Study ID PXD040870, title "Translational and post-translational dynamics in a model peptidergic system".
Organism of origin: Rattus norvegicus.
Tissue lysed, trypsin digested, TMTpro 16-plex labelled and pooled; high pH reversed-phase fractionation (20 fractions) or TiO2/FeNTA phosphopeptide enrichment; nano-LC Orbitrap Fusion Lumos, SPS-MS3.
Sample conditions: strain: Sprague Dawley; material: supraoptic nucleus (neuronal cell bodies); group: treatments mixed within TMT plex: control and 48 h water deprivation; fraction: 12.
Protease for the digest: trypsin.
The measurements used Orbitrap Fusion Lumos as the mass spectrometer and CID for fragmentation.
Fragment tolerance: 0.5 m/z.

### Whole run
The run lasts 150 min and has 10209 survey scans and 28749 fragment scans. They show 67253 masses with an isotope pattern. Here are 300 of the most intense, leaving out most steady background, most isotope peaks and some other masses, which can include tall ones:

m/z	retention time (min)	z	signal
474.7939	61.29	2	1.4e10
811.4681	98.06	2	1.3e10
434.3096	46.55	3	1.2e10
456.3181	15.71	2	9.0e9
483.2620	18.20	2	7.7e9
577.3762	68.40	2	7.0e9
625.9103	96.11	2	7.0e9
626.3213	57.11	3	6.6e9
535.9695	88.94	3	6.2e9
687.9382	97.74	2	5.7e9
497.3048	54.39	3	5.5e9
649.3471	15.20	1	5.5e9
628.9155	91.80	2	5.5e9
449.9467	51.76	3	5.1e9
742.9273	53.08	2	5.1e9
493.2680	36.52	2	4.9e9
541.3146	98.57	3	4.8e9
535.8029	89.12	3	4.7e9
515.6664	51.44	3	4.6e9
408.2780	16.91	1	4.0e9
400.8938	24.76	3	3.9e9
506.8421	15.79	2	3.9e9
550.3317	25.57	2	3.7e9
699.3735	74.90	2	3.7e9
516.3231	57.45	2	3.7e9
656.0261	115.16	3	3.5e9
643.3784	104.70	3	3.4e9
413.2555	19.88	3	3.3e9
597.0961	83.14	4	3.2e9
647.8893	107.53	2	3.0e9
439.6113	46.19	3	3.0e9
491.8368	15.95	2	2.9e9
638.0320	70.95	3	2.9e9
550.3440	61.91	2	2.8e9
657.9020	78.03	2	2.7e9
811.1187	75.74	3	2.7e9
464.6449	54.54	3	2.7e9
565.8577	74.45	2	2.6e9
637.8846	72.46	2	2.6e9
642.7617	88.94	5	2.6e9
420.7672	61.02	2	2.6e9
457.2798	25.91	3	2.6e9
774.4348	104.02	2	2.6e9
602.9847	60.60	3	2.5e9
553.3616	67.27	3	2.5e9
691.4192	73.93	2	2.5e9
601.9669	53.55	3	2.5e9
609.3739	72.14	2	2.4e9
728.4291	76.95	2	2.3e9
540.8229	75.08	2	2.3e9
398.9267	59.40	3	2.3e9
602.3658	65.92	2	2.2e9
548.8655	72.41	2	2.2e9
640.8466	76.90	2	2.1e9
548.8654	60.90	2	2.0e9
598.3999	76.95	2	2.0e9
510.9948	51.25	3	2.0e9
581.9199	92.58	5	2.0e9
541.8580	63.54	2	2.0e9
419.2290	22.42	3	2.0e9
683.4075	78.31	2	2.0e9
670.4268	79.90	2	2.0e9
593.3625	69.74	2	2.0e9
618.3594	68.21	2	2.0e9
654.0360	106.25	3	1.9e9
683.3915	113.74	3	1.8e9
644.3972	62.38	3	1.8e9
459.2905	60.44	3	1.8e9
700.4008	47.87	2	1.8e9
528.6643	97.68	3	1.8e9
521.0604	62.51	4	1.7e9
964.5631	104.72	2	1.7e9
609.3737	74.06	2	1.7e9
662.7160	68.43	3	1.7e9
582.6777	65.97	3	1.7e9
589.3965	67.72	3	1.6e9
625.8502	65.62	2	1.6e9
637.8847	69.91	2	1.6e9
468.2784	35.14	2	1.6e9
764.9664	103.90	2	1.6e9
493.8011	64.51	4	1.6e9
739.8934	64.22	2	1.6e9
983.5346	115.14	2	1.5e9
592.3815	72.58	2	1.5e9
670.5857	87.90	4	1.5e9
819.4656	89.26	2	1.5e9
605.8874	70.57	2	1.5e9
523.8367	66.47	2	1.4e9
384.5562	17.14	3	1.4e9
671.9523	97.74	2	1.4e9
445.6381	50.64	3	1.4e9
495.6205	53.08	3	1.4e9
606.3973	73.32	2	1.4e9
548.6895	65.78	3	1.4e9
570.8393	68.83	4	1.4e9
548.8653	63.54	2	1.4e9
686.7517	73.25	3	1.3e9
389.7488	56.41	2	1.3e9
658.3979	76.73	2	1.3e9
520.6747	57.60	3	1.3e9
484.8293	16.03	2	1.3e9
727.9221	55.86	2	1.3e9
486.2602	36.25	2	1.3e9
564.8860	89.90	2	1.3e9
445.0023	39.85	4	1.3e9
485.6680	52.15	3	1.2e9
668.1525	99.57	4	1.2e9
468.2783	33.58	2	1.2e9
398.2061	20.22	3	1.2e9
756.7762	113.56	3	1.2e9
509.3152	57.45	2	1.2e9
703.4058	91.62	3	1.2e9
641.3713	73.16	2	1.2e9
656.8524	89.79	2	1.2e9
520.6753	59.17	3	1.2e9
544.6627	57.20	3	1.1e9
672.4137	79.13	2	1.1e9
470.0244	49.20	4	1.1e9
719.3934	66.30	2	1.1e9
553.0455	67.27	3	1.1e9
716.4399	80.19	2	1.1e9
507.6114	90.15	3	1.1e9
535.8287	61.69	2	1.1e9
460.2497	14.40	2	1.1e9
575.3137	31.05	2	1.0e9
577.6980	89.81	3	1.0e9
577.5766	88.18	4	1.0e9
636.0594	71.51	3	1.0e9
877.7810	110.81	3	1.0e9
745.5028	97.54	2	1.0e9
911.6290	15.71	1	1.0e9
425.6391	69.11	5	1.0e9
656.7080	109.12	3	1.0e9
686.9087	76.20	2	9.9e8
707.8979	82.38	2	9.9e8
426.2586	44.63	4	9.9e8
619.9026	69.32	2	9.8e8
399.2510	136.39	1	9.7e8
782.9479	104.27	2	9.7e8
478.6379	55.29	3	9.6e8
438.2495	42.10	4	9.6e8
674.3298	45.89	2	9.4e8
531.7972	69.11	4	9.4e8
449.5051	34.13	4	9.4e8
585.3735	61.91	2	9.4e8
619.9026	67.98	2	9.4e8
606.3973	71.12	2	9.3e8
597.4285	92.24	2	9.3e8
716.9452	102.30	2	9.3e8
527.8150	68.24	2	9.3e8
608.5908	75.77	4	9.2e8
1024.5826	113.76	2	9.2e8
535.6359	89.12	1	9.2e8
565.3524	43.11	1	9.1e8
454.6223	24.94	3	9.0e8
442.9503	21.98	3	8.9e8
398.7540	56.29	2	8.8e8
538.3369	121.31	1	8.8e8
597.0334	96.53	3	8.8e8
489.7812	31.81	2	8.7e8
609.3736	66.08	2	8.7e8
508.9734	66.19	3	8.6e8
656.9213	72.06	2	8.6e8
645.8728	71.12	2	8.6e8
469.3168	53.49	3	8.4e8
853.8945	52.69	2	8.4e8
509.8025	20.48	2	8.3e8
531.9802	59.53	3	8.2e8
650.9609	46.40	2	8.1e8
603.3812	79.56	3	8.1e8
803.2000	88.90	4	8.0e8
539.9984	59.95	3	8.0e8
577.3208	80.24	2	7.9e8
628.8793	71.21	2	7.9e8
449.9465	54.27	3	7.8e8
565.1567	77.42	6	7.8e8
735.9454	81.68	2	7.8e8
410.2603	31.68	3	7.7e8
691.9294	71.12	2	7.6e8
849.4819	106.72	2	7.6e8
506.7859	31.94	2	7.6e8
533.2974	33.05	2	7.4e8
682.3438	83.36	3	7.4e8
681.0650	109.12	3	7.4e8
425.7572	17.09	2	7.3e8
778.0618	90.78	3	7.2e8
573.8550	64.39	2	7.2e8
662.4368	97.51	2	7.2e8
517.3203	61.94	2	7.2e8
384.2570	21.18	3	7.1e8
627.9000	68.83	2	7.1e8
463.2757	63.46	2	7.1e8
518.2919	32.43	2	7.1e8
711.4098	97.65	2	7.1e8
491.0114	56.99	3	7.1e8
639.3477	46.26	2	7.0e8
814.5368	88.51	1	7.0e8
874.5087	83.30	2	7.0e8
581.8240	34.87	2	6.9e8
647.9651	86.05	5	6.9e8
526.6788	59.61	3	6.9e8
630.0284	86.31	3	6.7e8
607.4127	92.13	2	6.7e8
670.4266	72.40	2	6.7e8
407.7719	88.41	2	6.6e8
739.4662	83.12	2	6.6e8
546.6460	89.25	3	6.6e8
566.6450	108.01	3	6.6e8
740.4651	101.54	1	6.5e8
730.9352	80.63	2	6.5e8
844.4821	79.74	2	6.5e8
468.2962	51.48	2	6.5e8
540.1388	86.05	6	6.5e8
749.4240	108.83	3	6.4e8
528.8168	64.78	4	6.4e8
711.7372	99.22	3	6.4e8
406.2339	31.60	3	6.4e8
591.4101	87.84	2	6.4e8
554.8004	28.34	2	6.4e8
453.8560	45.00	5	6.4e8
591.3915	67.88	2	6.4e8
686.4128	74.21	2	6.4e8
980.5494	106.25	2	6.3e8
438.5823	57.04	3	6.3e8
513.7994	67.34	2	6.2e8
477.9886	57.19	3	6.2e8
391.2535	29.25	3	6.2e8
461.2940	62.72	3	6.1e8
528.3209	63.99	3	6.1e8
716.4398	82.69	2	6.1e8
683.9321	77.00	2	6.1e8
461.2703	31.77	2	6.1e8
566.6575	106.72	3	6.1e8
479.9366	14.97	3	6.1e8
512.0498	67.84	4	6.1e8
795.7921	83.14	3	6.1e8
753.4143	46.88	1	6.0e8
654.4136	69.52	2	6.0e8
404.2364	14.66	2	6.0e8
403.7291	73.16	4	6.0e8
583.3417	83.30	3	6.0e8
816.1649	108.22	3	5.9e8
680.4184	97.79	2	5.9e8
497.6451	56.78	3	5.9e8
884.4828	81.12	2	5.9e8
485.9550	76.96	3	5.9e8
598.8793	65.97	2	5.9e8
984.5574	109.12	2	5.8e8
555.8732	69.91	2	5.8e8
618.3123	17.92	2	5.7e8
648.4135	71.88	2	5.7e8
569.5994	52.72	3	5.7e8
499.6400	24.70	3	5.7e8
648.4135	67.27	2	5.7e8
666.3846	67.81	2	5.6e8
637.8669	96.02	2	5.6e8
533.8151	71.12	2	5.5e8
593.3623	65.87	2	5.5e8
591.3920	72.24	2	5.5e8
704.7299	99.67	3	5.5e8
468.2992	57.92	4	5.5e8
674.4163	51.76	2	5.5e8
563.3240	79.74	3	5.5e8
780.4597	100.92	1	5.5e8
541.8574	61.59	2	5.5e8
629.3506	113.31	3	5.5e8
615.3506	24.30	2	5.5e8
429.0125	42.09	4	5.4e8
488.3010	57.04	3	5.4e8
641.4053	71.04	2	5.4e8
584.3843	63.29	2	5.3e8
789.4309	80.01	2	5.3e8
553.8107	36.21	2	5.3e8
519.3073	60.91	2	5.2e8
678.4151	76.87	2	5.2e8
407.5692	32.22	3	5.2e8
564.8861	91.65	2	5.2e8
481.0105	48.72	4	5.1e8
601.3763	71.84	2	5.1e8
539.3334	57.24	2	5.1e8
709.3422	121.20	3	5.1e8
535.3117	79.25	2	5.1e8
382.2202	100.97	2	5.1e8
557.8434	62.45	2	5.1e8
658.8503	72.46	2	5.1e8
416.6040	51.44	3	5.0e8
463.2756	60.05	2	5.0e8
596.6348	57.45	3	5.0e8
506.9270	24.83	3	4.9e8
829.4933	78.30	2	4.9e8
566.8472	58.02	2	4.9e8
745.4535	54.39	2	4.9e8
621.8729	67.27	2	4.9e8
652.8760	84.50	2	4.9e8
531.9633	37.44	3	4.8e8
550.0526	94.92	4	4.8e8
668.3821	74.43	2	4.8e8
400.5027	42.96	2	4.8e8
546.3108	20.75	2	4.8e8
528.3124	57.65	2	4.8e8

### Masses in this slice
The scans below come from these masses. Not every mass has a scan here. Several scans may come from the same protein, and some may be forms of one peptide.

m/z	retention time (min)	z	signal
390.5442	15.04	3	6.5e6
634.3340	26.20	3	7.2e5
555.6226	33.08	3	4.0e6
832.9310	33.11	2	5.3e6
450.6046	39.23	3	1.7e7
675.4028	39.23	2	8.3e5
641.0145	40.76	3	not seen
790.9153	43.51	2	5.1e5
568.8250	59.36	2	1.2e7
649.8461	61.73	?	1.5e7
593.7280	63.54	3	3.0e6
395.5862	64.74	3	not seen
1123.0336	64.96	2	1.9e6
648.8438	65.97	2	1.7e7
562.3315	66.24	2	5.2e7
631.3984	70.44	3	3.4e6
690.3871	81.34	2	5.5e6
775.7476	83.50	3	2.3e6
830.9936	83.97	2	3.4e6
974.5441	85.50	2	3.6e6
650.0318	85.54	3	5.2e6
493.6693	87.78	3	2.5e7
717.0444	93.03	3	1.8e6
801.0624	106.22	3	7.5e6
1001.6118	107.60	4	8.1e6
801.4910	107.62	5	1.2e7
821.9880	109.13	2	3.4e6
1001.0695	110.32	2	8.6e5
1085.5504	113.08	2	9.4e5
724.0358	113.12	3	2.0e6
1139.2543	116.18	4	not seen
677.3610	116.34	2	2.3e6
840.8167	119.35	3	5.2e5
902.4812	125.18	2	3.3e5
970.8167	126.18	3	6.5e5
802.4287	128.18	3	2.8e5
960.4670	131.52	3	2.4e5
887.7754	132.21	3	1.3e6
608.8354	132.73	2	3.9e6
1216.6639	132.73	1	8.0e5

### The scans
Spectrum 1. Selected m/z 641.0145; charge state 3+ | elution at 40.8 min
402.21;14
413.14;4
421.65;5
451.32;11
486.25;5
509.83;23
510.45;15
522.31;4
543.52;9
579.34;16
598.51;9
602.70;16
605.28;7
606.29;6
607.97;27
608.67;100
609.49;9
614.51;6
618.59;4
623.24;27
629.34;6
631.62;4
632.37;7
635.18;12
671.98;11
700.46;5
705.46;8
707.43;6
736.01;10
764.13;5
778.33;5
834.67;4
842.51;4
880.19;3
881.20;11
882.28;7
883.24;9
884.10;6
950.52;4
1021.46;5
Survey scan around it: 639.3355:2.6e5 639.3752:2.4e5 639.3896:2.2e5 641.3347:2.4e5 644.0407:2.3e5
Proposed peptides:
1. [+304.2071]-DSVVHENEQGAK[+304.2071] - 99%
Explained peaks: 608.67 [y8^2], 607.97 [b8^2], 579.34 [y3], 635.18 [precursor-H2O^3], 671.98 [b9^2], 451.32 [y1], 736.01 [b11^2], 543.52 [b7^2], 705.46 [b4], 707.43 [y4], 486.25 [b6^2], 700.46 [b10^2], 522.31 [y2], 950.52 [y6], 842.51 [b5]

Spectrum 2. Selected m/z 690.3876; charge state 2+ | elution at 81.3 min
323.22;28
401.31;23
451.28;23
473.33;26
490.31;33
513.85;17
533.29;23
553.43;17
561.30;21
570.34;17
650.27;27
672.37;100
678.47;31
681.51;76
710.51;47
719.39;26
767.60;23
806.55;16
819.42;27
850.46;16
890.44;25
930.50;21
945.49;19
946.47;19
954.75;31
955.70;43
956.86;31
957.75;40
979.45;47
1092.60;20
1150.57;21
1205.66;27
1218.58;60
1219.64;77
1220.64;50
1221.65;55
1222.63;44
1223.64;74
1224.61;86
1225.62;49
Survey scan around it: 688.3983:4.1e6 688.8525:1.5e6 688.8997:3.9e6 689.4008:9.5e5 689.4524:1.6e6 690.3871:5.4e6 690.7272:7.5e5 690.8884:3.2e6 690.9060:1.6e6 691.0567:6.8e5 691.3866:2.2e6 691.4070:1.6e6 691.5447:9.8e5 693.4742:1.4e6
Proposed peptides:
1. [+304.2071]-GQASAMELLR - 99%
Explained peaks: 681.51 [precursor-H2O^2], 979.45 [b7], 490.31 [b2], 819.42 [y7], 1205.66 [b9], 719.39 [b5], 473.33 [b2-NH3], 890.44 [y8], 401.31 [y3], 533.29 [a3], 561.30 [b3], 1092.60 [b8], 850.46 [b6]

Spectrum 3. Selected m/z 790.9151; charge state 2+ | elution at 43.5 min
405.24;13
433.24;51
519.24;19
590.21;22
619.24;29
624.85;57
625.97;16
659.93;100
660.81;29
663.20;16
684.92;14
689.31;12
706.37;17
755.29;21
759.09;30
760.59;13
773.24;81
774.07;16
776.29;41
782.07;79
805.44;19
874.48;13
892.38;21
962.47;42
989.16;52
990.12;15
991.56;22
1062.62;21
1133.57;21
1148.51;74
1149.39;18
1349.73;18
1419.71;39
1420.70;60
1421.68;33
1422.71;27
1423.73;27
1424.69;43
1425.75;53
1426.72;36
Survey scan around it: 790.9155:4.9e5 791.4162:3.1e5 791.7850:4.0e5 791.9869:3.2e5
Proposed peptides:
1. [+304.2071]-QGESVSVAASEGR - 99%
Explained peaks: 782.07 [precursor-H2O^2], 1148.51 [y12], 433.24 [b1], 962.47 [y10], 776.29 [y8], 619.24 [b3], 590.21 [y6], 991.56 [b7], 1062.62 [b8], 1133.57 [b9], 892.38 [b6], 519.24 [y5], 805.44 [b5], 1149.39 [y12 M+1], 1349.73 [b11], 706.37 [b4], 874.48 [b6-H2O], 405.24 [a1], 689.31 [y7 or b4-NH3]

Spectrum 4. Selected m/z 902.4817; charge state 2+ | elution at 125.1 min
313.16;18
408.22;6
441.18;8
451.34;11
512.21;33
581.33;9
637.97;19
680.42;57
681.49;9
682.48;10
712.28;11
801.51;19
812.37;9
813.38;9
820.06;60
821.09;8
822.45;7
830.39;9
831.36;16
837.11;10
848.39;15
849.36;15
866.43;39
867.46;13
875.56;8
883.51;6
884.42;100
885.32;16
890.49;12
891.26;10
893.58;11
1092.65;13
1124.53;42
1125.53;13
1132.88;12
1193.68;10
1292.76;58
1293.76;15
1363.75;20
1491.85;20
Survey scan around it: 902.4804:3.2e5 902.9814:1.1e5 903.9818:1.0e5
Proposed peptides:
1. [+304.2071]-YLVPSDITVAQFM[+15.9949] - 99%
Explained peaks: 1292.76 [b9], 680.42 [b3], 1124.53 [y10], 512.21 [y4], 1491.85 [b11], 1363.75 [b10], 313.16 [y2], 1293.76 [b9 M+1], 1092.65 [b7], 1125.53 [y10 M+1], 712.28 [y6], 893.58 [precursor-H2O^2], 1193.68 [b8], 681.49 [b3 M+1], 581.33 [b2], 441.18 [y3]

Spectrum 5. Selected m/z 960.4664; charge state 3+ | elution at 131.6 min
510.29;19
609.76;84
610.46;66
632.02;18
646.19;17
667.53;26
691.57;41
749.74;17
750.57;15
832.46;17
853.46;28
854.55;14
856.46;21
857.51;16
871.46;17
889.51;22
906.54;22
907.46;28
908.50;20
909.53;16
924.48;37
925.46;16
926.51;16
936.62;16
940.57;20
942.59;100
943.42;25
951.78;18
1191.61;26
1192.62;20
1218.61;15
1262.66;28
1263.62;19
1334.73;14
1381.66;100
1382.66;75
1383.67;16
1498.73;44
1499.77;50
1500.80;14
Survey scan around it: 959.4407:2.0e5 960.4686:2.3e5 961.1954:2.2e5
Proposed peptides:
1. [+304.2071]-YC[+57.0215]PMYQAYPPLPYVGEP[+15.9949]QALAM - 50%
2. [+304.2071]-YC[+57.0215]PMYQAYPPLPYVGEPQALAM[+15.9949] - 35%
3. anything else - 15%
Too few site-determining ions to place the modification firmly.
Explained peaks (best match): 1381.66 [b8], 1382.66 [b8 M+1], 1499.77 [y14 M+1], 1498.73 [y14], 691.57 [b8^2], 1191.61 [y11], 856.46 [b4], 1192.62 [y11 M+1], 510.29 [b5^2], 646.19 [y6], 832.46 [y8], 1218.61 [b7]

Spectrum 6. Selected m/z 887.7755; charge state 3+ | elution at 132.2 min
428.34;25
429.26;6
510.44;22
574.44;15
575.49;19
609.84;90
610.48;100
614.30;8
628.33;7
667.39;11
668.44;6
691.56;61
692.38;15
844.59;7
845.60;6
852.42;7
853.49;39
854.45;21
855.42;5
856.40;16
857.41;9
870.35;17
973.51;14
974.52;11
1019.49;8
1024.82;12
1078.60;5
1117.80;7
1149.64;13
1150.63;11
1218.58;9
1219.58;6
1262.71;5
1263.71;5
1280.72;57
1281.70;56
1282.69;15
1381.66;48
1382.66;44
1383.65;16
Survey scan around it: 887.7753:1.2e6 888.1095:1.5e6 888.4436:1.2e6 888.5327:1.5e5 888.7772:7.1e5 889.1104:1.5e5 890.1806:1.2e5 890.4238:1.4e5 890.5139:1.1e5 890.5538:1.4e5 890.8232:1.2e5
Proposed peptides:
1. [+304.2071]-YC[+57.0215]PMYQAYPPLPYVGEPQAL - 90%
Explained peaks: 609.84 [b7^2], 691.56 [b8^2], 1280.72 [y12], 1281.70 [y12 M+1], 1381.66 [b8], 1382.66 [b8 M+1], 428.34 [y4], 510.44 [b5^2], 856.40 [b4], 574.44 [b6^2], 973.51 [y9], 1024.82 [b14^2], 974.52 [y9 M+1], 1218.58 [b7], 857.41 [b4 M+1], 1019.49 [b5], 614.30 [y6], 628.33 [b2], 1117.80 [b16^2], 1219.58 [b7 M+1], 429.26 [y4 M+1], 1262.71 [y12-H2O]

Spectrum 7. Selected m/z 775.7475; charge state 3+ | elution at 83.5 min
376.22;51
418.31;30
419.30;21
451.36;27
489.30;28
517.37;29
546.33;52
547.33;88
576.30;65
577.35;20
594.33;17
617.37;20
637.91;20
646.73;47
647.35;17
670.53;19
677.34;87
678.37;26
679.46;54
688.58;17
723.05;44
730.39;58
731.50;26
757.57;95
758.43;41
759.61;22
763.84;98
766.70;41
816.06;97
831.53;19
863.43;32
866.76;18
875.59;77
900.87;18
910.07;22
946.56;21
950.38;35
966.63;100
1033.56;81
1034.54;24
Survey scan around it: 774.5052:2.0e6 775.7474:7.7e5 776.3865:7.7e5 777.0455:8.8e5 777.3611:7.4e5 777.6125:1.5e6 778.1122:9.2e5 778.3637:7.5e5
Proposed peptides:
1. [+304.2071]-AQLITDSPGSTSSVTSINSR - 99%
Explained peaks: 966.63 [b17-H2O^2 or y19-H2O^2], 816.06 [b14-H2O^2], 677.34 [y6], 1033.56 [b7], 875.59 [b15^2], 576.30 [y5], 730.39 [b4], 679.46 [b11-H2O^2], 376.22 [y3 or b1], 646.73 [y13^2], 723.05 [b12-H2O^2], 950.38 [y9], 863.43 [y8], 517.37 [y10-H2O^2 or b7^2], 489.30 [y4], 731.50 [b4 M+1], 678.37 [y6 M+1], 1034.54 [b7 M+1], 910.07 [b16-H2O^2], 946.56 [b6], 617.37 [b3], 577.35 [y5 M+1], 637.91 [b10^2 or y13-H2O^2], 831.53 [b5], 688.58 [b11^2], 594.33 [b9^2]

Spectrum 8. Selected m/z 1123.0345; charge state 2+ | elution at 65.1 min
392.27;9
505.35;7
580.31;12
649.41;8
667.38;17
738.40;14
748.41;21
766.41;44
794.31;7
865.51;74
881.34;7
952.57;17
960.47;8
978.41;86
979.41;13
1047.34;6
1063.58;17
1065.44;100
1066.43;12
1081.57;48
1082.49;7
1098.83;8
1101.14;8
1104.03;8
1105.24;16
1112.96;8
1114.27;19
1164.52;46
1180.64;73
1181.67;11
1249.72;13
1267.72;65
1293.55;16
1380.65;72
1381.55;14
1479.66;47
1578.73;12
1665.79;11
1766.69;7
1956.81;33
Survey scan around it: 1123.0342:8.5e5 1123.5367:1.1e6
Proposed peptides:
1. [+304.2071]-SSTSVVSEVSPSC[+57.0215]ETDNR - 99%
Explained peaks: 1065.44 [y9], 978.41 [y8], 865.51 [b6], 1180.64 [b9], 1380.65 [y12], 1267.72 [b10], 1081.57 [b8], 1479.66 [y13], 1164.52 [y10], 766.41 [b5], 1956.81 [b16], 748.41 [b5-H2O], 1114.27 [precursor-H2O^2], 667.38 [b4], 1063.58 [b8-H2O], 952.57 [b7], 1293.55 [y11], 1381.55 [y12 M+1], 738.40 [a5], 979.41 [y8 M+1], 1249.72 [b10-H2O], 1578.73 [y14], 580.31 [b3], 1066.43 [y9 M+1], 1181.67 [b9 M+1], 1665.79 [y15], 392.27 [b1], 649.41 [b4-H2O], 960.47 [y8-H2O], 1082.49 [b8 M+1], 505.35 [y4], 1766.69 [y16], 794.31 [y6], 881.34 [y7], 1047.34 [y9-H2O]

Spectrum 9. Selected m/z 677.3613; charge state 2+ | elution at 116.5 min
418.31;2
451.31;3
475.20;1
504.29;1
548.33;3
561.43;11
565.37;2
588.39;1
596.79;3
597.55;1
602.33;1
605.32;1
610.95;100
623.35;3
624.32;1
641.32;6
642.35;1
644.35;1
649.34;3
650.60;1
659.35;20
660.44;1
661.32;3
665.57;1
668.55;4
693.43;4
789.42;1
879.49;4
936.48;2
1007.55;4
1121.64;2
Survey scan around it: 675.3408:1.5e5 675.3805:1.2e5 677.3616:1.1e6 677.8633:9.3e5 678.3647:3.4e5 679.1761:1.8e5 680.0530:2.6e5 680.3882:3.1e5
Proposed peptides:
1. [+304.2071]-IFQWQNVD - 90%
Explained peaks: 1007.55 [b5], 693.43 [b3], 879.49 [b4], 668.55 [precursor-H2O^2], 548.33 [b2-NH3], 661.32 [y5], 418.31 [b1], 936.48 [y7], 1121.64 [b6]

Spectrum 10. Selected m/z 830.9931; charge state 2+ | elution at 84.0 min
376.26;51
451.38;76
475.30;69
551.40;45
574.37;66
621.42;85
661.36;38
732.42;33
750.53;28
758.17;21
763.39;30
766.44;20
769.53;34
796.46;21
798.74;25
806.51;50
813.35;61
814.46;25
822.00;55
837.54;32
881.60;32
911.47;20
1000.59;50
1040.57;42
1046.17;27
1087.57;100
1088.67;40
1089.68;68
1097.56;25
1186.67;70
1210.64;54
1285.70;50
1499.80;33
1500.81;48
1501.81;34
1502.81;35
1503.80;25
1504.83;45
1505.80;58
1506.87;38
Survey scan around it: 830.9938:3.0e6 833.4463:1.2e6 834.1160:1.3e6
Proposed peptides:
1. [+304.2071]-AVVSYSEGLK[+304.2071] - 99%
Explained peaks: 1087.57 [y7], 621.42 [y3], 451.38 [y1], 1186.67 [y8], 475.30 [b2], 574.37 [b3], 822.00 [precursor-H2O^2], 1210.64 [b9], 376.26 [b1], 1285.70 [y9], 1000.59 [y6], 1040.57 [b7], 1088.67 [y7 M+1], 661.36 [b4], 837.54 [y5], 750.53 [y4], 1097.56 [b8], 796.46 [a5], 911.47 [b6]

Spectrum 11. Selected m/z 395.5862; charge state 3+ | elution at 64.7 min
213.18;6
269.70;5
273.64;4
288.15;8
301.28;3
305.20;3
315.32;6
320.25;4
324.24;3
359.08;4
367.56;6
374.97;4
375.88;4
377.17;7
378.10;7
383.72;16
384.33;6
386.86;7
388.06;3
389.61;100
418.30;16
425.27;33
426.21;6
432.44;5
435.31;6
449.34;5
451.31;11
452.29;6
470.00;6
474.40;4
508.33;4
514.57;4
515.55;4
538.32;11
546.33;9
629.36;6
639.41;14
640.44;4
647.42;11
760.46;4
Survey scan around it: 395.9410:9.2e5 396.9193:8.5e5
Proposed peptides:
1. [+304.2071]-LQTLHLR - 99%
Explained peaks: 389.61 [precursor-H2O^3], 425.27 [y3], 418.30 [b1], 639.41 [y5], 647.42 [b3], 538.32 [y4], 546.33 [b2], 288.15 [y2], 426.21 [y3 M+1], 384.33 [y6^2], 629.36 [b3-H2O], 269.70 [y4^2], 449.34 [b5^2], 320.25 [y5^2], 760.46 [b4], 640.44 [y5 M+1]

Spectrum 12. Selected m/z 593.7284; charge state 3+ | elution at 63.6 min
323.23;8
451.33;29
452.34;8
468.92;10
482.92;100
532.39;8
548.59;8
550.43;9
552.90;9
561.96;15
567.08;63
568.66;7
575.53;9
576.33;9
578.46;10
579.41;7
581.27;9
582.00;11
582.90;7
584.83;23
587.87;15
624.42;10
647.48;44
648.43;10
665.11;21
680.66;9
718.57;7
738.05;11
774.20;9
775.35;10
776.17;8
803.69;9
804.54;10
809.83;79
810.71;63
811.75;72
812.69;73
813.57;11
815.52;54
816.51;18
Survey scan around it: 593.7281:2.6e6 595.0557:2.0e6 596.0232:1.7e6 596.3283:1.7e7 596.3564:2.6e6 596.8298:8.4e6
Proposed peptides:
1. [+304.2071]-NLK[+304.2071]PAPVK[+304.2071] - 99%
Explained peaks: 482.92 [b3^2], 567.08 [b5^2], 815.52 [y5], 647.48 [y3], 451.33 [y1], 665.11 [b7^2], 816.51 [y5 M+1], 587.87 [precursor-H2O^3], 624.42 [y6^2], 648.43 [y3 M+1], 550.43 [y2], 532.39 [b2], 452.34 [y1 M+1], 718.57 [y4]

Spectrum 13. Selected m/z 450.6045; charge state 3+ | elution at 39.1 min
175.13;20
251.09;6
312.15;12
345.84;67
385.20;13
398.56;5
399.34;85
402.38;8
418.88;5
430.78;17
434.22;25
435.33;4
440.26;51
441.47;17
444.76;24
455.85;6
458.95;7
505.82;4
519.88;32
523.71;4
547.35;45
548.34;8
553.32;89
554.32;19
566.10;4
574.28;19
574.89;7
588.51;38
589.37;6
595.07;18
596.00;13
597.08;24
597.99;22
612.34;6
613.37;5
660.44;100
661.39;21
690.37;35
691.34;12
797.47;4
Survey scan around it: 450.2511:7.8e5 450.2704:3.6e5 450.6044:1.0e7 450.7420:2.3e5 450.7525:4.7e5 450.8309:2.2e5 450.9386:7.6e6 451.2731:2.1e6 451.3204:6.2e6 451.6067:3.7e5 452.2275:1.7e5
Proposed peptides:
1. [+304.2071]-EIIHLQHR - 99%
Explained peaks: 660.44 [b3], 553.32 [y4], 399.34 [b4^2], 345.84 [y5^2], 440.26 [y3], 547.35 [b2], 588.51 [b7^2], 690.37 [y5], 519.88 [b6^2], 434.22 [b1], 444.76 [precursor-H2O^3], 661.39 [b3 M+1], 175.13 [y1], 554.32 [y4 M+1], 691.34 [y5 M+1], 312.15 [y2], 548.34 [b2 M+1], 402.38 [y6^2], 458.95 [y7^2], 455.85 [b5^2], 797.47 [b4], 435.33 [b1 M+1]

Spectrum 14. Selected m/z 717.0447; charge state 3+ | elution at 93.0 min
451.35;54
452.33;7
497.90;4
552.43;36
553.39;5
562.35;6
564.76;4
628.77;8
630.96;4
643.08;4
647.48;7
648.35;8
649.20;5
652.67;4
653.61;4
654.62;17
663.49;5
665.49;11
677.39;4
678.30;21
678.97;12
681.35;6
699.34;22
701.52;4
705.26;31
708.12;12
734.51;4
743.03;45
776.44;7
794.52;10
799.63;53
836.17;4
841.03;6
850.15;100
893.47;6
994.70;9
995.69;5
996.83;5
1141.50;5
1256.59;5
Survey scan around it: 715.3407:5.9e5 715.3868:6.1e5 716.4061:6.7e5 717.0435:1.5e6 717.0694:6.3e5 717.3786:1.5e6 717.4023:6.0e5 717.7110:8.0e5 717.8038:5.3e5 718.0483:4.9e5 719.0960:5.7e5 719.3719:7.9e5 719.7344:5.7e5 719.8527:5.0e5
Proposed peptides:
1. [+304.2071]-NEESETFDVELTK[+304.2071] - 99%
Explained peaks: 850.15 [b12^2], 451.35 [y1], 799.63 [b11^2], 743.03 [b10^2], 552.43 [y2], 678.30 [b9^2], 665.49 [y3], 794.52 [y4], 994.70 [b6], 776.44 [y4-H2O], 452.33 [y1 M+1], 647.48 [y3-H2O], 893.47 [b5], 562.35 [b7-H2O^2], 841.03 [b12-H2O^2], 995.69 [b6 M+1], 553.39 [y2 M+1], 1141.50 [b7], 1256.59 [b8], 677.39 [b3], 497.90 [b6^2]

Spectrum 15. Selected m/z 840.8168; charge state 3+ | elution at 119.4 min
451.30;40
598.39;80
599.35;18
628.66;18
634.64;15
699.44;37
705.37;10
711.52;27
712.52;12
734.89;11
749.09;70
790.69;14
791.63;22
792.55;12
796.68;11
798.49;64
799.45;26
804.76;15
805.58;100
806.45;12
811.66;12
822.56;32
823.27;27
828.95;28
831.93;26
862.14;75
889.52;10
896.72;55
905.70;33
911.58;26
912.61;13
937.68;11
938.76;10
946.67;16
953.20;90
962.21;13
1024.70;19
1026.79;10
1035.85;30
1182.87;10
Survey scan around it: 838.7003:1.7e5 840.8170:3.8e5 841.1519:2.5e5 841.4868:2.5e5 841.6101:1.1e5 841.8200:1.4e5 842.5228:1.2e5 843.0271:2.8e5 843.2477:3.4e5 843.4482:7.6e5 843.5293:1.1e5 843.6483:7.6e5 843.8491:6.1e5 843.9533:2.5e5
Proposed peptides:
1. [+304.2071]-VEGDLAGHGQEVLISLFK[+304.2071] - 99%
Explained peaks: 805.58 [b13^2], 953.20 [b16-H2O^2], 598.39 [y2], 862.14 [b14^2], 749.09 [b12^2], 798.49 [y4], 896.72 [b15-H2O^2], 451.30 [y1], 699.44 [b11^2], 905.70 [b15^2], 1035.85 [b17^2], 711.52 [y3], 799.45 [y4 M+1], 911.58 [y5], 1024.70 [y6], 599.35 [y2 M+1], 946.67 [b7], 912.61 [y5 M+1], 962.21 [b16^2], 712.52 [y3 M+1], 889.52 [b6], 1026.79 [b17-H2O^2], 705.37 [b4]

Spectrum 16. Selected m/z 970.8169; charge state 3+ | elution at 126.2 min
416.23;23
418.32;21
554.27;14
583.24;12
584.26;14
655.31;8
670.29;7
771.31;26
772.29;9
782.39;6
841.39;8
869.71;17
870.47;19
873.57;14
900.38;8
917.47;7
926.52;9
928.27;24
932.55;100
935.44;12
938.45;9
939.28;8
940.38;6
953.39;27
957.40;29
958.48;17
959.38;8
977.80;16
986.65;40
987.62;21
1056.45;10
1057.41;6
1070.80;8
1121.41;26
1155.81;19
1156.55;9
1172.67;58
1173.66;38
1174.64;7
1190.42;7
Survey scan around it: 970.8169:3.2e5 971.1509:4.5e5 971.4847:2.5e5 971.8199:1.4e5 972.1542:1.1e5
Proposed peptides:
1. [+304.2071]-LPSGTLIGEPELEDVVGETSS[+79.9663]PGSR - 90%
Explained peaks: 1172.67 [b9], 986.65 [b7], 1173.66 [b9 M+1], 957.40 [y9], 771.31 [y7], 1121.41 [b19^2], 928.27 [b15^2], 416.23 [y4], 418.32 [b1], 987.62 [b7 M+1], 1155.81 [b20-H2O^2], 869.71 [b14-H2O^2 or y16^2], 977.80 [b16^2], 873.57 [b6], 583.24 [y5], 1056.45 [y10], 772.29 [y7 M+1], 938.45 [precursor-H3PO4^3], 1070.80 [b18^2], 900.38 [y8], 670.29 [y6], 1057.41 [y10 M+1]

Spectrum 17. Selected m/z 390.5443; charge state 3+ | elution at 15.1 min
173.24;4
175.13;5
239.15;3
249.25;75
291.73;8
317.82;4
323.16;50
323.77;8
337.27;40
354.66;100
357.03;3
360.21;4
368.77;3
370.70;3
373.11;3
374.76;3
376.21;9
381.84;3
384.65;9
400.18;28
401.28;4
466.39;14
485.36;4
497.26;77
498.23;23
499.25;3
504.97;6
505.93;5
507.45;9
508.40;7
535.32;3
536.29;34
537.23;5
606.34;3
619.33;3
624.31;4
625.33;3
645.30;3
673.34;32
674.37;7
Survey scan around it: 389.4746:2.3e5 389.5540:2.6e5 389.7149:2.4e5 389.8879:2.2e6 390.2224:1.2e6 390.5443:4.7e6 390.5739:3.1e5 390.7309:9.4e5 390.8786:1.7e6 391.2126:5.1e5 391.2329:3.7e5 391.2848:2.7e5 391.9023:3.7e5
Proposed peptides:
1. [+304.2071]-AC[+57.0215]HPPQR - 99%
Explained peaks: 497.26 [y4], 249.25 [y4^2], 337.27 [b3^2], 536.29 [b2], 673.34 [b3], 400.18 [y3], 384.65 [precursor-H2O^3], 376.21 [b1], 674.37 [b3 M+1], 175.13 [y1], 537.23 [b2 M+1], 401.28 [y3 M+1], 317.82 [y5^2], 645.30 [a3]

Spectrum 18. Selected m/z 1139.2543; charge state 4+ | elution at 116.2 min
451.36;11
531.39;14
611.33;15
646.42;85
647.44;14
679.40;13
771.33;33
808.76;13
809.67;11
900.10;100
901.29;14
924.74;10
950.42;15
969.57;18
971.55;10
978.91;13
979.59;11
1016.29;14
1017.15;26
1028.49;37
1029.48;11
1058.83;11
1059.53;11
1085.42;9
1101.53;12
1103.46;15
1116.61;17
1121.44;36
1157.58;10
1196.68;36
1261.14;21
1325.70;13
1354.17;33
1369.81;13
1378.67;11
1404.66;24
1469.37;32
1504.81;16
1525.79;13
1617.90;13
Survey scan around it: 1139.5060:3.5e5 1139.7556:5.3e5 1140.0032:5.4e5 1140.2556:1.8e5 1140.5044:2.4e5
Proposed peptides:
1. [+304.2071]-LLDPPEC[+57.0215]GNGFIETGEEC[+57.0215]DC[+57.0215]GTPAEC[+57.0215]ALEGAEC[+57.0215]C[+57.0215]K[+304.2071] - 99%
Explained peaks: 900.10 [y13^2], 646.42 [b3], 1028.49 [y6], 1196.68 [y18^2], 771.33 [y3], 1354.17 [y21^2], 1469.37 [y23^2], 1404.66 [y22^2], 1261.14 [y19^2], 969.57 [b6], 1116.61 [y17^2], 1504.81 [b11], 950.42 [y14^2], 611.33 [y2], 531.39 [b2], 647.44 [b3 M+1], 679.40 [b10^2], 1369.81 [b22-H2O^2], 978.91 [y15^2], 1617.90 [b12], 1525.79 [y24^2], 1325.70 [y20^2], 451.36 [y1], 1378.67 [b22^2], 1029.48 [y6 M+1], 1157.58 [y7], 971.55 [y5]

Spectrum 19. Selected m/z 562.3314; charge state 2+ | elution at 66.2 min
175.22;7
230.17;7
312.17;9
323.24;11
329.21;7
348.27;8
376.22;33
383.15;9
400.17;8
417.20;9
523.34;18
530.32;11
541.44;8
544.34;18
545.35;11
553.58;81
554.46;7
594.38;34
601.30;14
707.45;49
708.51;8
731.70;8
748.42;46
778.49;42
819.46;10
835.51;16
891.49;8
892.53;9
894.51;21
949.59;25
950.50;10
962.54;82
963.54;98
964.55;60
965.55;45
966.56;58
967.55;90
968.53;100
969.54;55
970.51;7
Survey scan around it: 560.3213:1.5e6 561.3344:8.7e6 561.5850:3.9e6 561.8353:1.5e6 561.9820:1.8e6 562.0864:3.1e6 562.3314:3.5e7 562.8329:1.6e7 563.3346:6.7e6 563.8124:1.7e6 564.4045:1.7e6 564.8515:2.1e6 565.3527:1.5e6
Proposed peptides:
1. [+304.2071]-AFALAGNR - 99%
Explained peaks: 553.58 [precursor-H2O^2], 707.45 [b4], 748.42 [y7], 778.49 [b5], 594.38 [b3], 376.22 [b1], 949.59 [b7], 523.34 [b2], 835.51 [b6], 601.30 [y6], 530.32 [y5], 950.50 [b7 M+1], 417.20 [y4], 400.17 [y4-NH3], 348.27 [a1], 708.51 [b4 M+1], 329.21 [y3-NH3], 175.22 [y1]

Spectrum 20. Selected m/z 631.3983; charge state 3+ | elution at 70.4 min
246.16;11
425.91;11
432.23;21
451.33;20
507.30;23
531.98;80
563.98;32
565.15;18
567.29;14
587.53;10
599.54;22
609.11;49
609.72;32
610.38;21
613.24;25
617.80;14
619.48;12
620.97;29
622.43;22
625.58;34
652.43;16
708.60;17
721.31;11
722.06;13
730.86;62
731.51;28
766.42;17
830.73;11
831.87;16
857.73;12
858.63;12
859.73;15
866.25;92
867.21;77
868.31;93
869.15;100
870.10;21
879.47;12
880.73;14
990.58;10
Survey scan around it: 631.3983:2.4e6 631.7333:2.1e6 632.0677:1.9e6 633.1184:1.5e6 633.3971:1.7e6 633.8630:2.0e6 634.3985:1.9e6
Proposed peptides:
1. [+304.2071]-K[+304.2071]LYLNSNK[+304.2071] - 99%
Explained peaks: 625.58 [precursor-H2O^3], 563.98 [b4^2], 620.97 [b5^2], 507.30 [b3^2], 451.33 [y1], 766.42 [y4], 652.43 [y3], 879.47 [y5], 721.31 [b7^2], 425.91 [b2^2]

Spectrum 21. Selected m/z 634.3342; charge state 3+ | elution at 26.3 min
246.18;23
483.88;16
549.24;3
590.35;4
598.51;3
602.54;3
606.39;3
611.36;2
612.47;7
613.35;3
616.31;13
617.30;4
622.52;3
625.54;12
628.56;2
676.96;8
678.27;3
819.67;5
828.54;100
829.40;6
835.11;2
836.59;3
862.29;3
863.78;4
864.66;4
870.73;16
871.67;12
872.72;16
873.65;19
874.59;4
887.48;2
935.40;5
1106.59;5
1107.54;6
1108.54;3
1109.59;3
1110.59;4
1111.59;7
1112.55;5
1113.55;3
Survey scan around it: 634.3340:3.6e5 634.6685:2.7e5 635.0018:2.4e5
Proposed peptides:
1. [+304.2071]-NK[+304.2071]N[+0.9840]QEESTDAR - 75%
2. [+304.2071]-N[+0.9840]K[+304.2071]NQEESTDAR - 20%
Too few site-determining ions to place the modification firmly.
Explained peaks (best match): 828.54 [b9^2], 246.18 [y2], 483.88 [b3^2], 676.96 [b6^2], 612.47 [b5^2], 935.40 [y8], 549.24 [y5], 678.27 [y6], 628.56 [precursor-H2O^3]

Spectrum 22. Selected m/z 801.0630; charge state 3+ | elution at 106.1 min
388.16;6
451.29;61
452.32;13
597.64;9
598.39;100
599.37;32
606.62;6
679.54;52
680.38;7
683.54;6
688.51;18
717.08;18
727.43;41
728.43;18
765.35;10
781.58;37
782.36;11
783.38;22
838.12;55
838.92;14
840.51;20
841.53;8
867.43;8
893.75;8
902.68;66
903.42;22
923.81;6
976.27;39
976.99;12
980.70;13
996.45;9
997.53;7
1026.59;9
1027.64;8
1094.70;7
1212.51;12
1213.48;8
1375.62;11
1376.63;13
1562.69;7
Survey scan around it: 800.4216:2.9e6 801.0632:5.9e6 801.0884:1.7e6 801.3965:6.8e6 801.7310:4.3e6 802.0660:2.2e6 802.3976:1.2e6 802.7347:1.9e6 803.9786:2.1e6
Proposed peptides:
1. [+304.2071]-GGGEDFEDTYGELEFK[+304.2071] - 99%
Explained peaks: 598.39 [y2], 902.68 [b14^2], 451.29 [y1], 838.12 [b13^2], 679.54 [b10-H2O^2], 727.43 [y3], 976.27 [b15^2], 781.58 [b12^2], 599.37 [y2 M+1], 840.51 [y4], 688.51 [b10^2], 717.08 [b11^2], 728.43 [y3 M+1], 452.32 [y1 M+1], 1212.51 [b9], 1375.62 [b10], 1026.59 [y6], 996.45 [b7], 597.64 [b9-H2O^2], 867.43 [b6], 1213.48 [b9 M+1], 997.53 [b7 M+1], 606.62 [b9^2]

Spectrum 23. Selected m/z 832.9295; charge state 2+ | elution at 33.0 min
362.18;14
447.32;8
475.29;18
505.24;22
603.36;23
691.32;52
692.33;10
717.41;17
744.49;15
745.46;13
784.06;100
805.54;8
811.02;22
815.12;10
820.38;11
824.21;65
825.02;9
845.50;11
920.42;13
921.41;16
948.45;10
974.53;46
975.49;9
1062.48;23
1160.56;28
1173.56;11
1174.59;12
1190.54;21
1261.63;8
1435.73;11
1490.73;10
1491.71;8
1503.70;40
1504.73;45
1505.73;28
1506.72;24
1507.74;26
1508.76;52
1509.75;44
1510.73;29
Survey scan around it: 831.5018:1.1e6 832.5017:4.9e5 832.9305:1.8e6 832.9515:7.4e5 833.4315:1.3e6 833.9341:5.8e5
Proposed peptides:
1. [+304.2071]-GIQNQEGETTGAR - 99%
Explained peaks: 824.21 [precursor-H2O^2], 691.32 [y7], 974.53 [b6], 1160.56 [b8], 603.36 [b3], 1062.48 [y10], 505.24 [y5], 1190.54 [y11], 475.29 [b2], 717.41 [b4], 362.18 [b1], 845.50 [b5], 1173.56 [y11-NH3], 820.38 [y8], 692.33 [y7 M+1], 948.45 [y9], 1490.73 [b12], 975.49 [b6 M+1], 447.32 [a2], 1491.71 [b12 M+1], 1261.63 [b9]

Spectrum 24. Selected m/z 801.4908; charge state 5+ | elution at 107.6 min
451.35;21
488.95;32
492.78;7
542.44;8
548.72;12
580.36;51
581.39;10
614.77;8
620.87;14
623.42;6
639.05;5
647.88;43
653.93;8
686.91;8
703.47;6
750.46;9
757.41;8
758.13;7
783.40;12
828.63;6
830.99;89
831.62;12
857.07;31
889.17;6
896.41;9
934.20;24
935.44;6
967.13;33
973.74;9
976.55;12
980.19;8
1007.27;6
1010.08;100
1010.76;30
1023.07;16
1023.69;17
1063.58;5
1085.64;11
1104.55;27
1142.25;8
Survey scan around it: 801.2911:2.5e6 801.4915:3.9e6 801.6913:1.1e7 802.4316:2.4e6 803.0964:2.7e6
Proposed peptides:
1. [+304.2071]-VAEVPALVQK[+304.2071]DTVVK[+304.2071]PVIVEPEGIEK[+304.2071] - 99%
Explained peaks: 1010.08 [b20^3], 830.99 [b15^3], 580.36 [y2], 967.13 [b19^3], 488.95 [y6^2], 1104.55 [b23^3], 934.20 [b18^3], 451.35 [y1], 1023.07 [y13^2], 976.55 [y6], 1085.64 [b22^3], 581.39 [y2 M+1], 973.74 [y12^2], 896.41 [b17^3], 750.46 [y4], 757.41 [y11^2], 542.44 [b8^2], 1142.25 [b24^3], 980.19 [b13^2], 492.78 [b7^2], 703.47 [b4], 1007.27 [y19^3], 1063.58 [y14-H2O^2]

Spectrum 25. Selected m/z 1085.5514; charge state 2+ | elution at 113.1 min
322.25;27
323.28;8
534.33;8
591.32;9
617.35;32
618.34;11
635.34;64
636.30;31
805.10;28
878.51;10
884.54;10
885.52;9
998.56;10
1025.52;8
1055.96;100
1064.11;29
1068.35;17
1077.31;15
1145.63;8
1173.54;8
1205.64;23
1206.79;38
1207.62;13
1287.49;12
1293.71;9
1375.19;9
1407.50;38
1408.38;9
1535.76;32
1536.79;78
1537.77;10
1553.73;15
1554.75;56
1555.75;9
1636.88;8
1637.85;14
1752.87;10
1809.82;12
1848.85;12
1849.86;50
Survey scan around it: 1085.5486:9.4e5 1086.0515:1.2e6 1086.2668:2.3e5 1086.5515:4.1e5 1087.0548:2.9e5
Proposed peptides:
1. [+304.2071]-GGPTPGLNFFQDTPDFR - 99%
Explained peaks: 635.34 [y5], 617.35 [b4], 1535.76 [b12], 636.30 [y5 M+1], 322.25 [y2], 1553.73 [y13], 1077.31 [precursor-NH3^2], 1637.85 [y14-NH3], 1848.85 [b15], 618.34 [b4 M+1], 878.51 [y7], 998.56 [b8], 884.54 [b7], 1145.63 [b9], 1636.88 [b13], 534.33 [y4], 1025.52 [y8]

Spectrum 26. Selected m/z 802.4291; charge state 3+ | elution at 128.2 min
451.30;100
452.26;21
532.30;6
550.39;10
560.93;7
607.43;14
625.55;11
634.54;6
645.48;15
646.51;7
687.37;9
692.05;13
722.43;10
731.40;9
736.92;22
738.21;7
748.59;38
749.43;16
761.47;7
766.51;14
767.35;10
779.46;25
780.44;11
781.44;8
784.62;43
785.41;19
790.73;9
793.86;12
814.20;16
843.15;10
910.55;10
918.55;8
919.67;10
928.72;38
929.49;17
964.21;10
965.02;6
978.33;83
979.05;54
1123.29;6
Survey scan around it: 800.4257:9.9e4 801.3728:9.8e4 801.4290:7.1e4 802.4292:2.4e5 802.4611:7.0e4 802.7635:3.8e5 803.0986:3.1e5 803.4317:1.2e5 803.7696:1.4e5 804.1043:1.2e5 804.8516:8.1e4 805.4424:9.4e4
Proposed peptides:
1. [+304.2071]-GGILC[+57.0215]LDSFDIMGDGVK[+304.2071] - 99%
Explained peaks: 451.30 [y1], 978.33 [b16^2], 748.59 [b11^2], 928.72 [b15^2], 779.46 [y5], 452.26 [y1 M+1], 814.20 [b12^2], 645.48 [b4], 607.43 [y3], 692.05 [b10^2], 780.44 [y5 M+1], 625.55 [b9-H2O^2], 910.55 [y6], 919.67 [b15-H2O^2], 550.39 [y2], 722.43 [y4], 918.55 [b6], 761.47 [y5-H2O], 646.51 [b4 M+1]

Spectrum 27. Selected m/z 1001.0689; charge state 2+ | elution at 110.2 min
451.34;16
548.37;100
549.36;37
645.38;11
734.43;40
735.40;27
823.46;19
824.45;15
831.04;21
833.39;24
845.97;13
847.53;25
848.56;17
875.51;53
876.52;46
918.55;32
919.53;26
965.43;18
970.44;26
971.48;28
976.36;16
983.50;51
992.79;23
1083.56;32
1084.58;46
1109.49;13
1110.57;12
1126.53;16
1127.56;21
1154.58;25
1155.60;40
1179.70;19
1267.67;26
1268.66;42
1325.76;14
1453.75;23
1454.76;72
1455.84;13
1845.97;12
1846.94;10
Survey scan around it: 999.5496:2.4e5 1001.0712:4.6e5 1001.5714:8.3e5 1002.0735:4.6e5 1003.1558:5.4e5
Proposed peptides:
1. [+304.2071]-QENFFIALGEPK[+304.2071] - 99%
Explained peaks: 548.37 [y2], 734.43 [y4], 549.36 [y2 M+1], 1083.56 [b6], 918.55 [y6], 1267.67 [b8], 970.44 [b5], 847.53 [y5], 1154.58 [b7], 1453.75 [b10], 823.46 [b4], 848.56 [y5 M+1], 451.34 [y1], 1325.76 [y9]

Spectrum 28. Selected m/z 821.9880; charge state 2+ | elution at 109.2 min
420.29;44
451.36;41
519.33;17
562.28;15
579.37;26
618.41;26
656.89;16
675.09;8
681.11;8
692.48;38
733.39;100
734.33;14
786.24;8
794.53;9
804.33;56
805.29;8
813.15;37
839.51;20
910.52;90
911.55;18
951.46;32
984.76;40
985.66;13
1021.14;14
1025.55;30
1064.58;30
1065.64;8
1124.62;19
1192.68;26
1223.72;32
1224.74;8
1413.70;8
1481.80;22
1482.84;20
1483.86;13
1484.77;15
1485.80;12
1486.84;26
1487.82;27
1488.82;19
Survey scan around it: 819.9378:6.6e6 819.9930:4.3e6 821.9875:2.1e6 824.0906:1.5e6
Proposed peptides:
1. [+304.2071]-DVVDAFLQK[+304.2071] - 99%
Explained peaks: 733.39 [b4], 910.52 [y5], 804.33 [b5], 420.29 [b1 or y4^2], 451.36 [y1], 692.48 [y3], 813.15 [precursor-H2O^2], 951.46 [b6], 1223.72 [y8], 1064.58 [b7], 1025.55 [y6], 579.37 [y2], 1192.68 [b8], 618.41 [b3], 839.51 [y4], 1124.62 [y7], 911.55 [y5 M+1], 519.33 [b2], 562.28 [y2-NH3], 734.33 [b4 M+1], 805.29 [b5 M+1], 1065.64 [b7 M+1], 1224.74 [y8 M+1]

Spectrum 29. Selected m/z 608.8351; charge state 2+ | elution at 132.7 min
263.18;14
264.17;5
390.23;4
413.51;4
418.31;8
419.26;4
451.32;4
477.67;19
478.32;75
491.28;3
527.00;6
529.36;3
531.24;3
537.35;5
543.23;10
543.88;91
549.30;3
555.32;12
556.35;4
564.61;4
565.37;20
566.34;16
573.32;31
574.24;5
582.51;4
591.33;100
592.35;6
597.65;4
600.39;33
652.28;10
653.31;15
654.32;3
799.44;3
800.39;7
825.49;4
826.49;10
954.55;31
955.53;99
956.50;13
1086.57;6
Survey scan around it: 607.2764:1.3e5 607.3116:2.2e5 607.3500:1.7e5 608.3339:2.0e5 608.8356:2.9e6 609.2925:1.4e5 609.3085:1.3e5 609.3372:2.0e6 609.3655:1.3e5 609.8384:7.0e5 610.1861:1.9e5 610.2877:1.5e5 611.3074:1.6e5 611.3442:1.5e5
Proposed peptides:
1. [+304.2071]-IFPYEML - 99%
Explained peaks: 954.55 [b5], 565.37 [b2], 263.18 [y2], 555.32 [y4], 652.28 [y5], 418.31 [b1], 825.49 [b4], 390.23 [a1], 556.35 [y4 M+1], 799.44 [y6]

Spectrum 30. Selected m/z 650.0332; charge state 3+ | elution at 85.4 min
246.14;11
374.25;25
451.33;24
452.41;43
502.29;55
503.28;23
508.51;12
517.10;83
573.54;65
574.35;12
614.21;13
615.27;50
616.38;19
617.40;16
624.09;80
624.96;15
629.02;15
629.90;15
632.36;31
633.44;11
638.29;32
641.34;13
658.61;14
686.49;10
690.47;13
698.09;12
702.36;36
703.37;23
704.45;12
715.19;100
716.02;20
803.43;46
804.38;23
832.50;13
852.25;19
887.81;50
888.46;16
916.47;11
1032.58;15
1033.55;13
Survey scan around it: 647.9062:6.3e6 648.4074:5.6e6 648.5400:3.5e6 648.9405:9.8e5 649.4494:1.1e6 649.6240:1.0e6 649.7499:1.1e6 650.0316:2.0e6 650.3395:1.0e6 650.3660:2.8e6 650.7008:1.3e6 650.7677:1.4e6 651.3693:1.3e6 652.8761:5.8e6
Proposed peptides:
1. [+304.2071]-LQASQAEITSLQQAR - 99%
Explained peaks: 715.19 [b11-H2O^2], 517.10 [b7^2], 624.09 [b9^2], 573.54 [b8^2], 502.29 [y4], 887.81 [b14^2], 615.27 [y5], 803.43 [y7], 452.41 [b6^2], 702.36 [y6], 374.25 [y3], 804.38 [y7 M+1], 503.28 [y4 M+1], 852.25 [b13^2], 616.38 [y5 M+1], 1032.58 [b7], 658.61 [b10-H2O^2], 832.50 [b5], 916.47 [y8], 246.14 [y2], 686.49 [b4-H2O]

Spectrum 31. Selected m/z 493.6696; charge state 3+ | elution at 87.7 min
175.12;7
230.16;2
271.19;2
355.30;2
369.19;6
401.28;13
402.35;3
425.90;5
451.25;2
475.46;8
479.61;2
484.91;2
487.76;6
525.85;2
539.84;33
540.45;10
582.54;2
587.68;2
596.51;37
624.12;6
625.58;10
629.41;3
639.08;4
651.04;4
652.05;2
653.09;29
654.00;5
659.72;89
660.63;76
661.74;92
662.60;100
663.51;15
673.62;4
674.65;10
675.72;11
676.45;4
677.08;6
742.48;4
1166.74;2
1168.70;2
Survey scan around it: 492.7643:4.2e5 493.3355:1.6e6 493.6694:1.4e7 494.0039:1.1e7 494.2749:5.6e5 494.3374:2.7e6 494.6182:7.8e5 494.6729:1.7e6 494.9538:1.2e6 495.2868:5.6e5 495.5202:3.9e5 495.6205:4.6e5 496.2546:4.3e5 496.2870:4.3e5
Proposed peptides:
1. [+304.2071]-K[+304.2071]LVELLR - 75%
2. [+304.2071]-K[+304.2071]LVEILR - 5%
3. [+304.2071]-K[+304.2071]LVELIR - 5%
Leucine and isoleucine cannot be told apart here.
Explained peaks (best match): 596.51 [b5^2], 539.84 [b4^2], 653.09 [b6^2], 401.28 [y3], 475.46 [b3^2], 175.12 [y1], 487.76 [precursor-H2O^3], 369.19 [b1^2], 425.90 [b2^2], 742.48 [y6], 402.35 [y3 M+1], 629.41 [y5]

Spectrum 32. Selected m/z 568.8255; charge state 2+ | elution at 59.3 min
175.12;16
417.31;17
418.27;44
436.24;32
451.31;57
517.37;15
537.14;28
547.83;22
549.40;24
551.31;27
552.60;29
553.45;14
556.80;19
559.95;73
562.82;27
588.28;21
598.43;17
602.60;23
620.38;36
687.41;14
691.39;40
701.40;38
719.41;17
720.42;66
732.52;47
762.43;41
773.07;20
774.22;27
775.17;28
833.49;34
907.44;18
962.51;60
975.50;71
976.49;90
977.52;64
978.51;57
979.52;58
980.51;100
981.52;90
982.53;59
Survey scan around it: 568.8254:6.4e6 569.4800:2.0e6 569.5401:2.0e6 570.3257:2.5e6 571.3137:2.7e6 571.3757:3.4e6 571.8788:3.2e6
Proposed peptides:
1. [+304.2071]-MLAAAAER - 99%
Explained peaks: 559.95 [precursor-H2O^2], 962.51 [b7], 762.43 [b5], 691.39 [b4], 701.40 [y7], 620.38 [b3], 833.49 [b6], 436.24 [b1], 549.40 [b2], 588.28 [y6], 175.12 [y1], 517.37 [y5]

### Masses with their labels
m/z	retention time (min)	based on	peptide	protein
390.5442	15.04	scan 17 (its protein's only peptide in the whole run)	[+304.2071]-AC[+57.0215]HPPQR	Pik3ap1 (rests on one peptide)
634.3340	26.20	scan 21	[+304.2071]-NK[+304.2071]N[+0.9840]QEESTDAR (site uncertain)	Flii
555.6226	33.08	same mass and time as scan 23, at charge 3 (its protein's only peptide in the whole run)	[+304.2071]-GIQNQEGETTGAR	Btbd8 (rests on one peptide)
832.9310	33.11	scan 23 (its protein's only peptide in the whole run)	[+304.2071]-GIQNQEGETTGAR	Btbd8 (rests on one peptide)
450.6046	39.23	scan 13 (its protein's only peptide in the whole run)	[+304.2071]-EIIHLQHR	Ninj2 (rests on one peptide)
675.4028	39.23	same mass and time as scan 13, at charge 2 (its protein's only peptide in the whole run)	[+304.2071]-EIIHLQHR	Ninj2 (rests on one peptide)
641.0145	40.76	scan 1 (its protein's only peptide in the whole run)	[+304.2071]-DSVVHENEQGAK[+304.2071]	Gpr101 (rests on one peptide)
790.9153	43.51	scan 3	[+304.2071]-QGESVSVAASEGR	Lrba
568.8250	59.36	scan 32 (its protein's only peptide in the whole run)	[+304.2071]-MLAAAAER	Amfr (rests on one peptide)
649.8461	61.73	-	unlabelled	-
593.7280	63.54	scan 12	[+304.2071]-NLK[+304.2071]PAPVK[+304.2071]	A1m
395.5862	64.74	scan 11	[+304.2071]-LQTLHLR	Flii
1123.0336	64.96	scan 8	[+304.2071]-SSTSVVSEVSPSC[+57.0215]ETDNR	Golga3
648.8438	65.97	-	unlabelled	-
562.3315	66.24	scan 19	[+304.2071]-AFALAGNR	A1m
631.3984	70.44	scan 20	[+304.2071]-K[+304.2071]LYLNSNK[+304.2071]	Flii
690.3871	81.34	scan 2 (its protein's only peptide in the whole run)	[+304.2071]-GQASAMELLR	Slc22a6 (rests on one peptide)
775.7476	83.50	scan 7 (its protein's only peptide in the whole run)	[+304.2071]-AQLITDSPGSTSSVTSINSR	Htr1b (rests on one peptide)
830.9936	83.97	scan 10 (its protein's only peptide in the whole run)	[+304.2071]-AVVSYSEGLK[+304.2071]	Ttc4 (rests on one peptide)
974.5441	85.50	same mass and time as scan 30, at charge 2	[+304.2071]-LQASQAEITSLQQAR	Golga3
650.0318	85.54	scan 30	[+304.2071]-LQASQAEITSLQQAR	Golga3
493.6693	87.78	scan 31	[+304.2071]-K[+304.2071]LVELLR (I or L uncertain)	Lonp1 (or a close relative)
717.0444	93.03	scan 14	[+304.2071]-NEESETFDVELTK[+304.2071]	Mpdz
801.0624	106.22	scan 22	[+304.2071]-GGGEDFEDTYGELEFK[+304.2071]	Slc8a3
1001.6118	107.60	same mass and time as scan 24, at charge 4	[+304.2071]-VAEVPALVQK[+304.2071]DTVVK[+304.2071]PVIVEPEGIEK[+304.2071]	A1m
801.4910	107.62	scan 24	[+304.2071]-VAEVPALVQK[+304.2071]DTVVK[+304.2071]PVIVEPEGIEK[+304.2071]	A1m
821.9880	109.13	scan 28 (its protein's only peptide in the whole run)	[+304.2071]-DVVDAFLQK[+304.2071]	Cyp2s1 (rests on one peptide)
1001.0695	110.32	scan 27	[+304.2071]-QENFFIALGEPK[+304.2071]	Slc8a3
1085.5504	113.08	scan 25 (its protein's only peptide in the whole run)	[+304.2071]-GGPTPGLNFFQDTPDFR	Dgkg (rests on one peptide)
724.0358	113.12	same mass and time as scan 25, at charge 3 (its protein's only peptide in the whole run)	[+304.2071]-GGPTPGLNFFQDTPDFR	Dgkg (rests on one peptide)
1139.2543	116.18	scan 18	[+304.2071]-LLDPPEC[+57.0215]GNGFIETGEEC[+57.0215]DC[+57.0215]GTPAEC[+57.0215]ALEGAEC[+57.0215]C[+57.0215]K[+304.2071]	Adam22
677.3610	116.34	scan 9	[+304.2071]-IFQWQNVD	A1m
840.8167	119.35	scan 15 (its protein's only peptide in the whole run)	[+304.2071]-VEGDLAGHGQEVLISLFK[+304.2071]	Mb (rests on one peptide)
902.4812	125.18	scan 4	[+304.2071]-YLVPSDITVAQFM[+15.9949]	Gabarapl2
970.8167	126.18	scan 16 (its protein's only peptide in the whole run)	[+304.2071]-LPSGTLIGEPELEDVVGETSS[+79.9663]PGSR	Rab11fip5 (rests on one peptide)
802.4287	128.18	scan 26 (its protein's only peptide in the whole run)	[+304.2071]-GGILC[+57.0215]LDSFDIMGDGVK[+304.2071]	Bbs7 (rests on one peptide)
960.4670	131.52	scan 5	[+304.2071]-YC[+57.0215]PMYQAYPPLPYVGEP[+15.9949]QALAM (site uncertain)	A1m
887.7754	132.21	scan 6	[+304.2071]-YC[+57.0215]PMYQAYPPLPYVGEPQAL	A1m
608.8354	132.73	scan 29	[+304.2071]-IFPYEML	Ablim1
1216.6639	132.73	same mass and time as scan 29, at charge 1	[+304.2071]-IFPYEML	Ablim1

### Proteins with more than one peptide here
- Scans 5, 6, 9, 12, 19 and 24: 6 peptides of Alpha-1-macroglobulin (A1m, Q63041). These scans cover residues 173-180, 688-709, 901-926, 1167-1174 and 1465-1472 of its 1500 residues.
- Scans 8 and 30: 2 peptides of Golgin A3 (Golga3, D3ZLD5). These scans cover residues 276-293 and 557-571 of its 1487 residues.
- Scans 11, 20 and 21: 3 peptides of Protein flightless-1 homolog (Flii, Q5RKI5). These scans cover residues 200-206, 296-303 and 457-467 of its 1270 residues.
- Scans 22 and 27: 2 peptides of Sodium/calcium exchanger 3 (Slc8a3, P70549). These scans cover residues 575-590 and 611-622 of its 927 residues.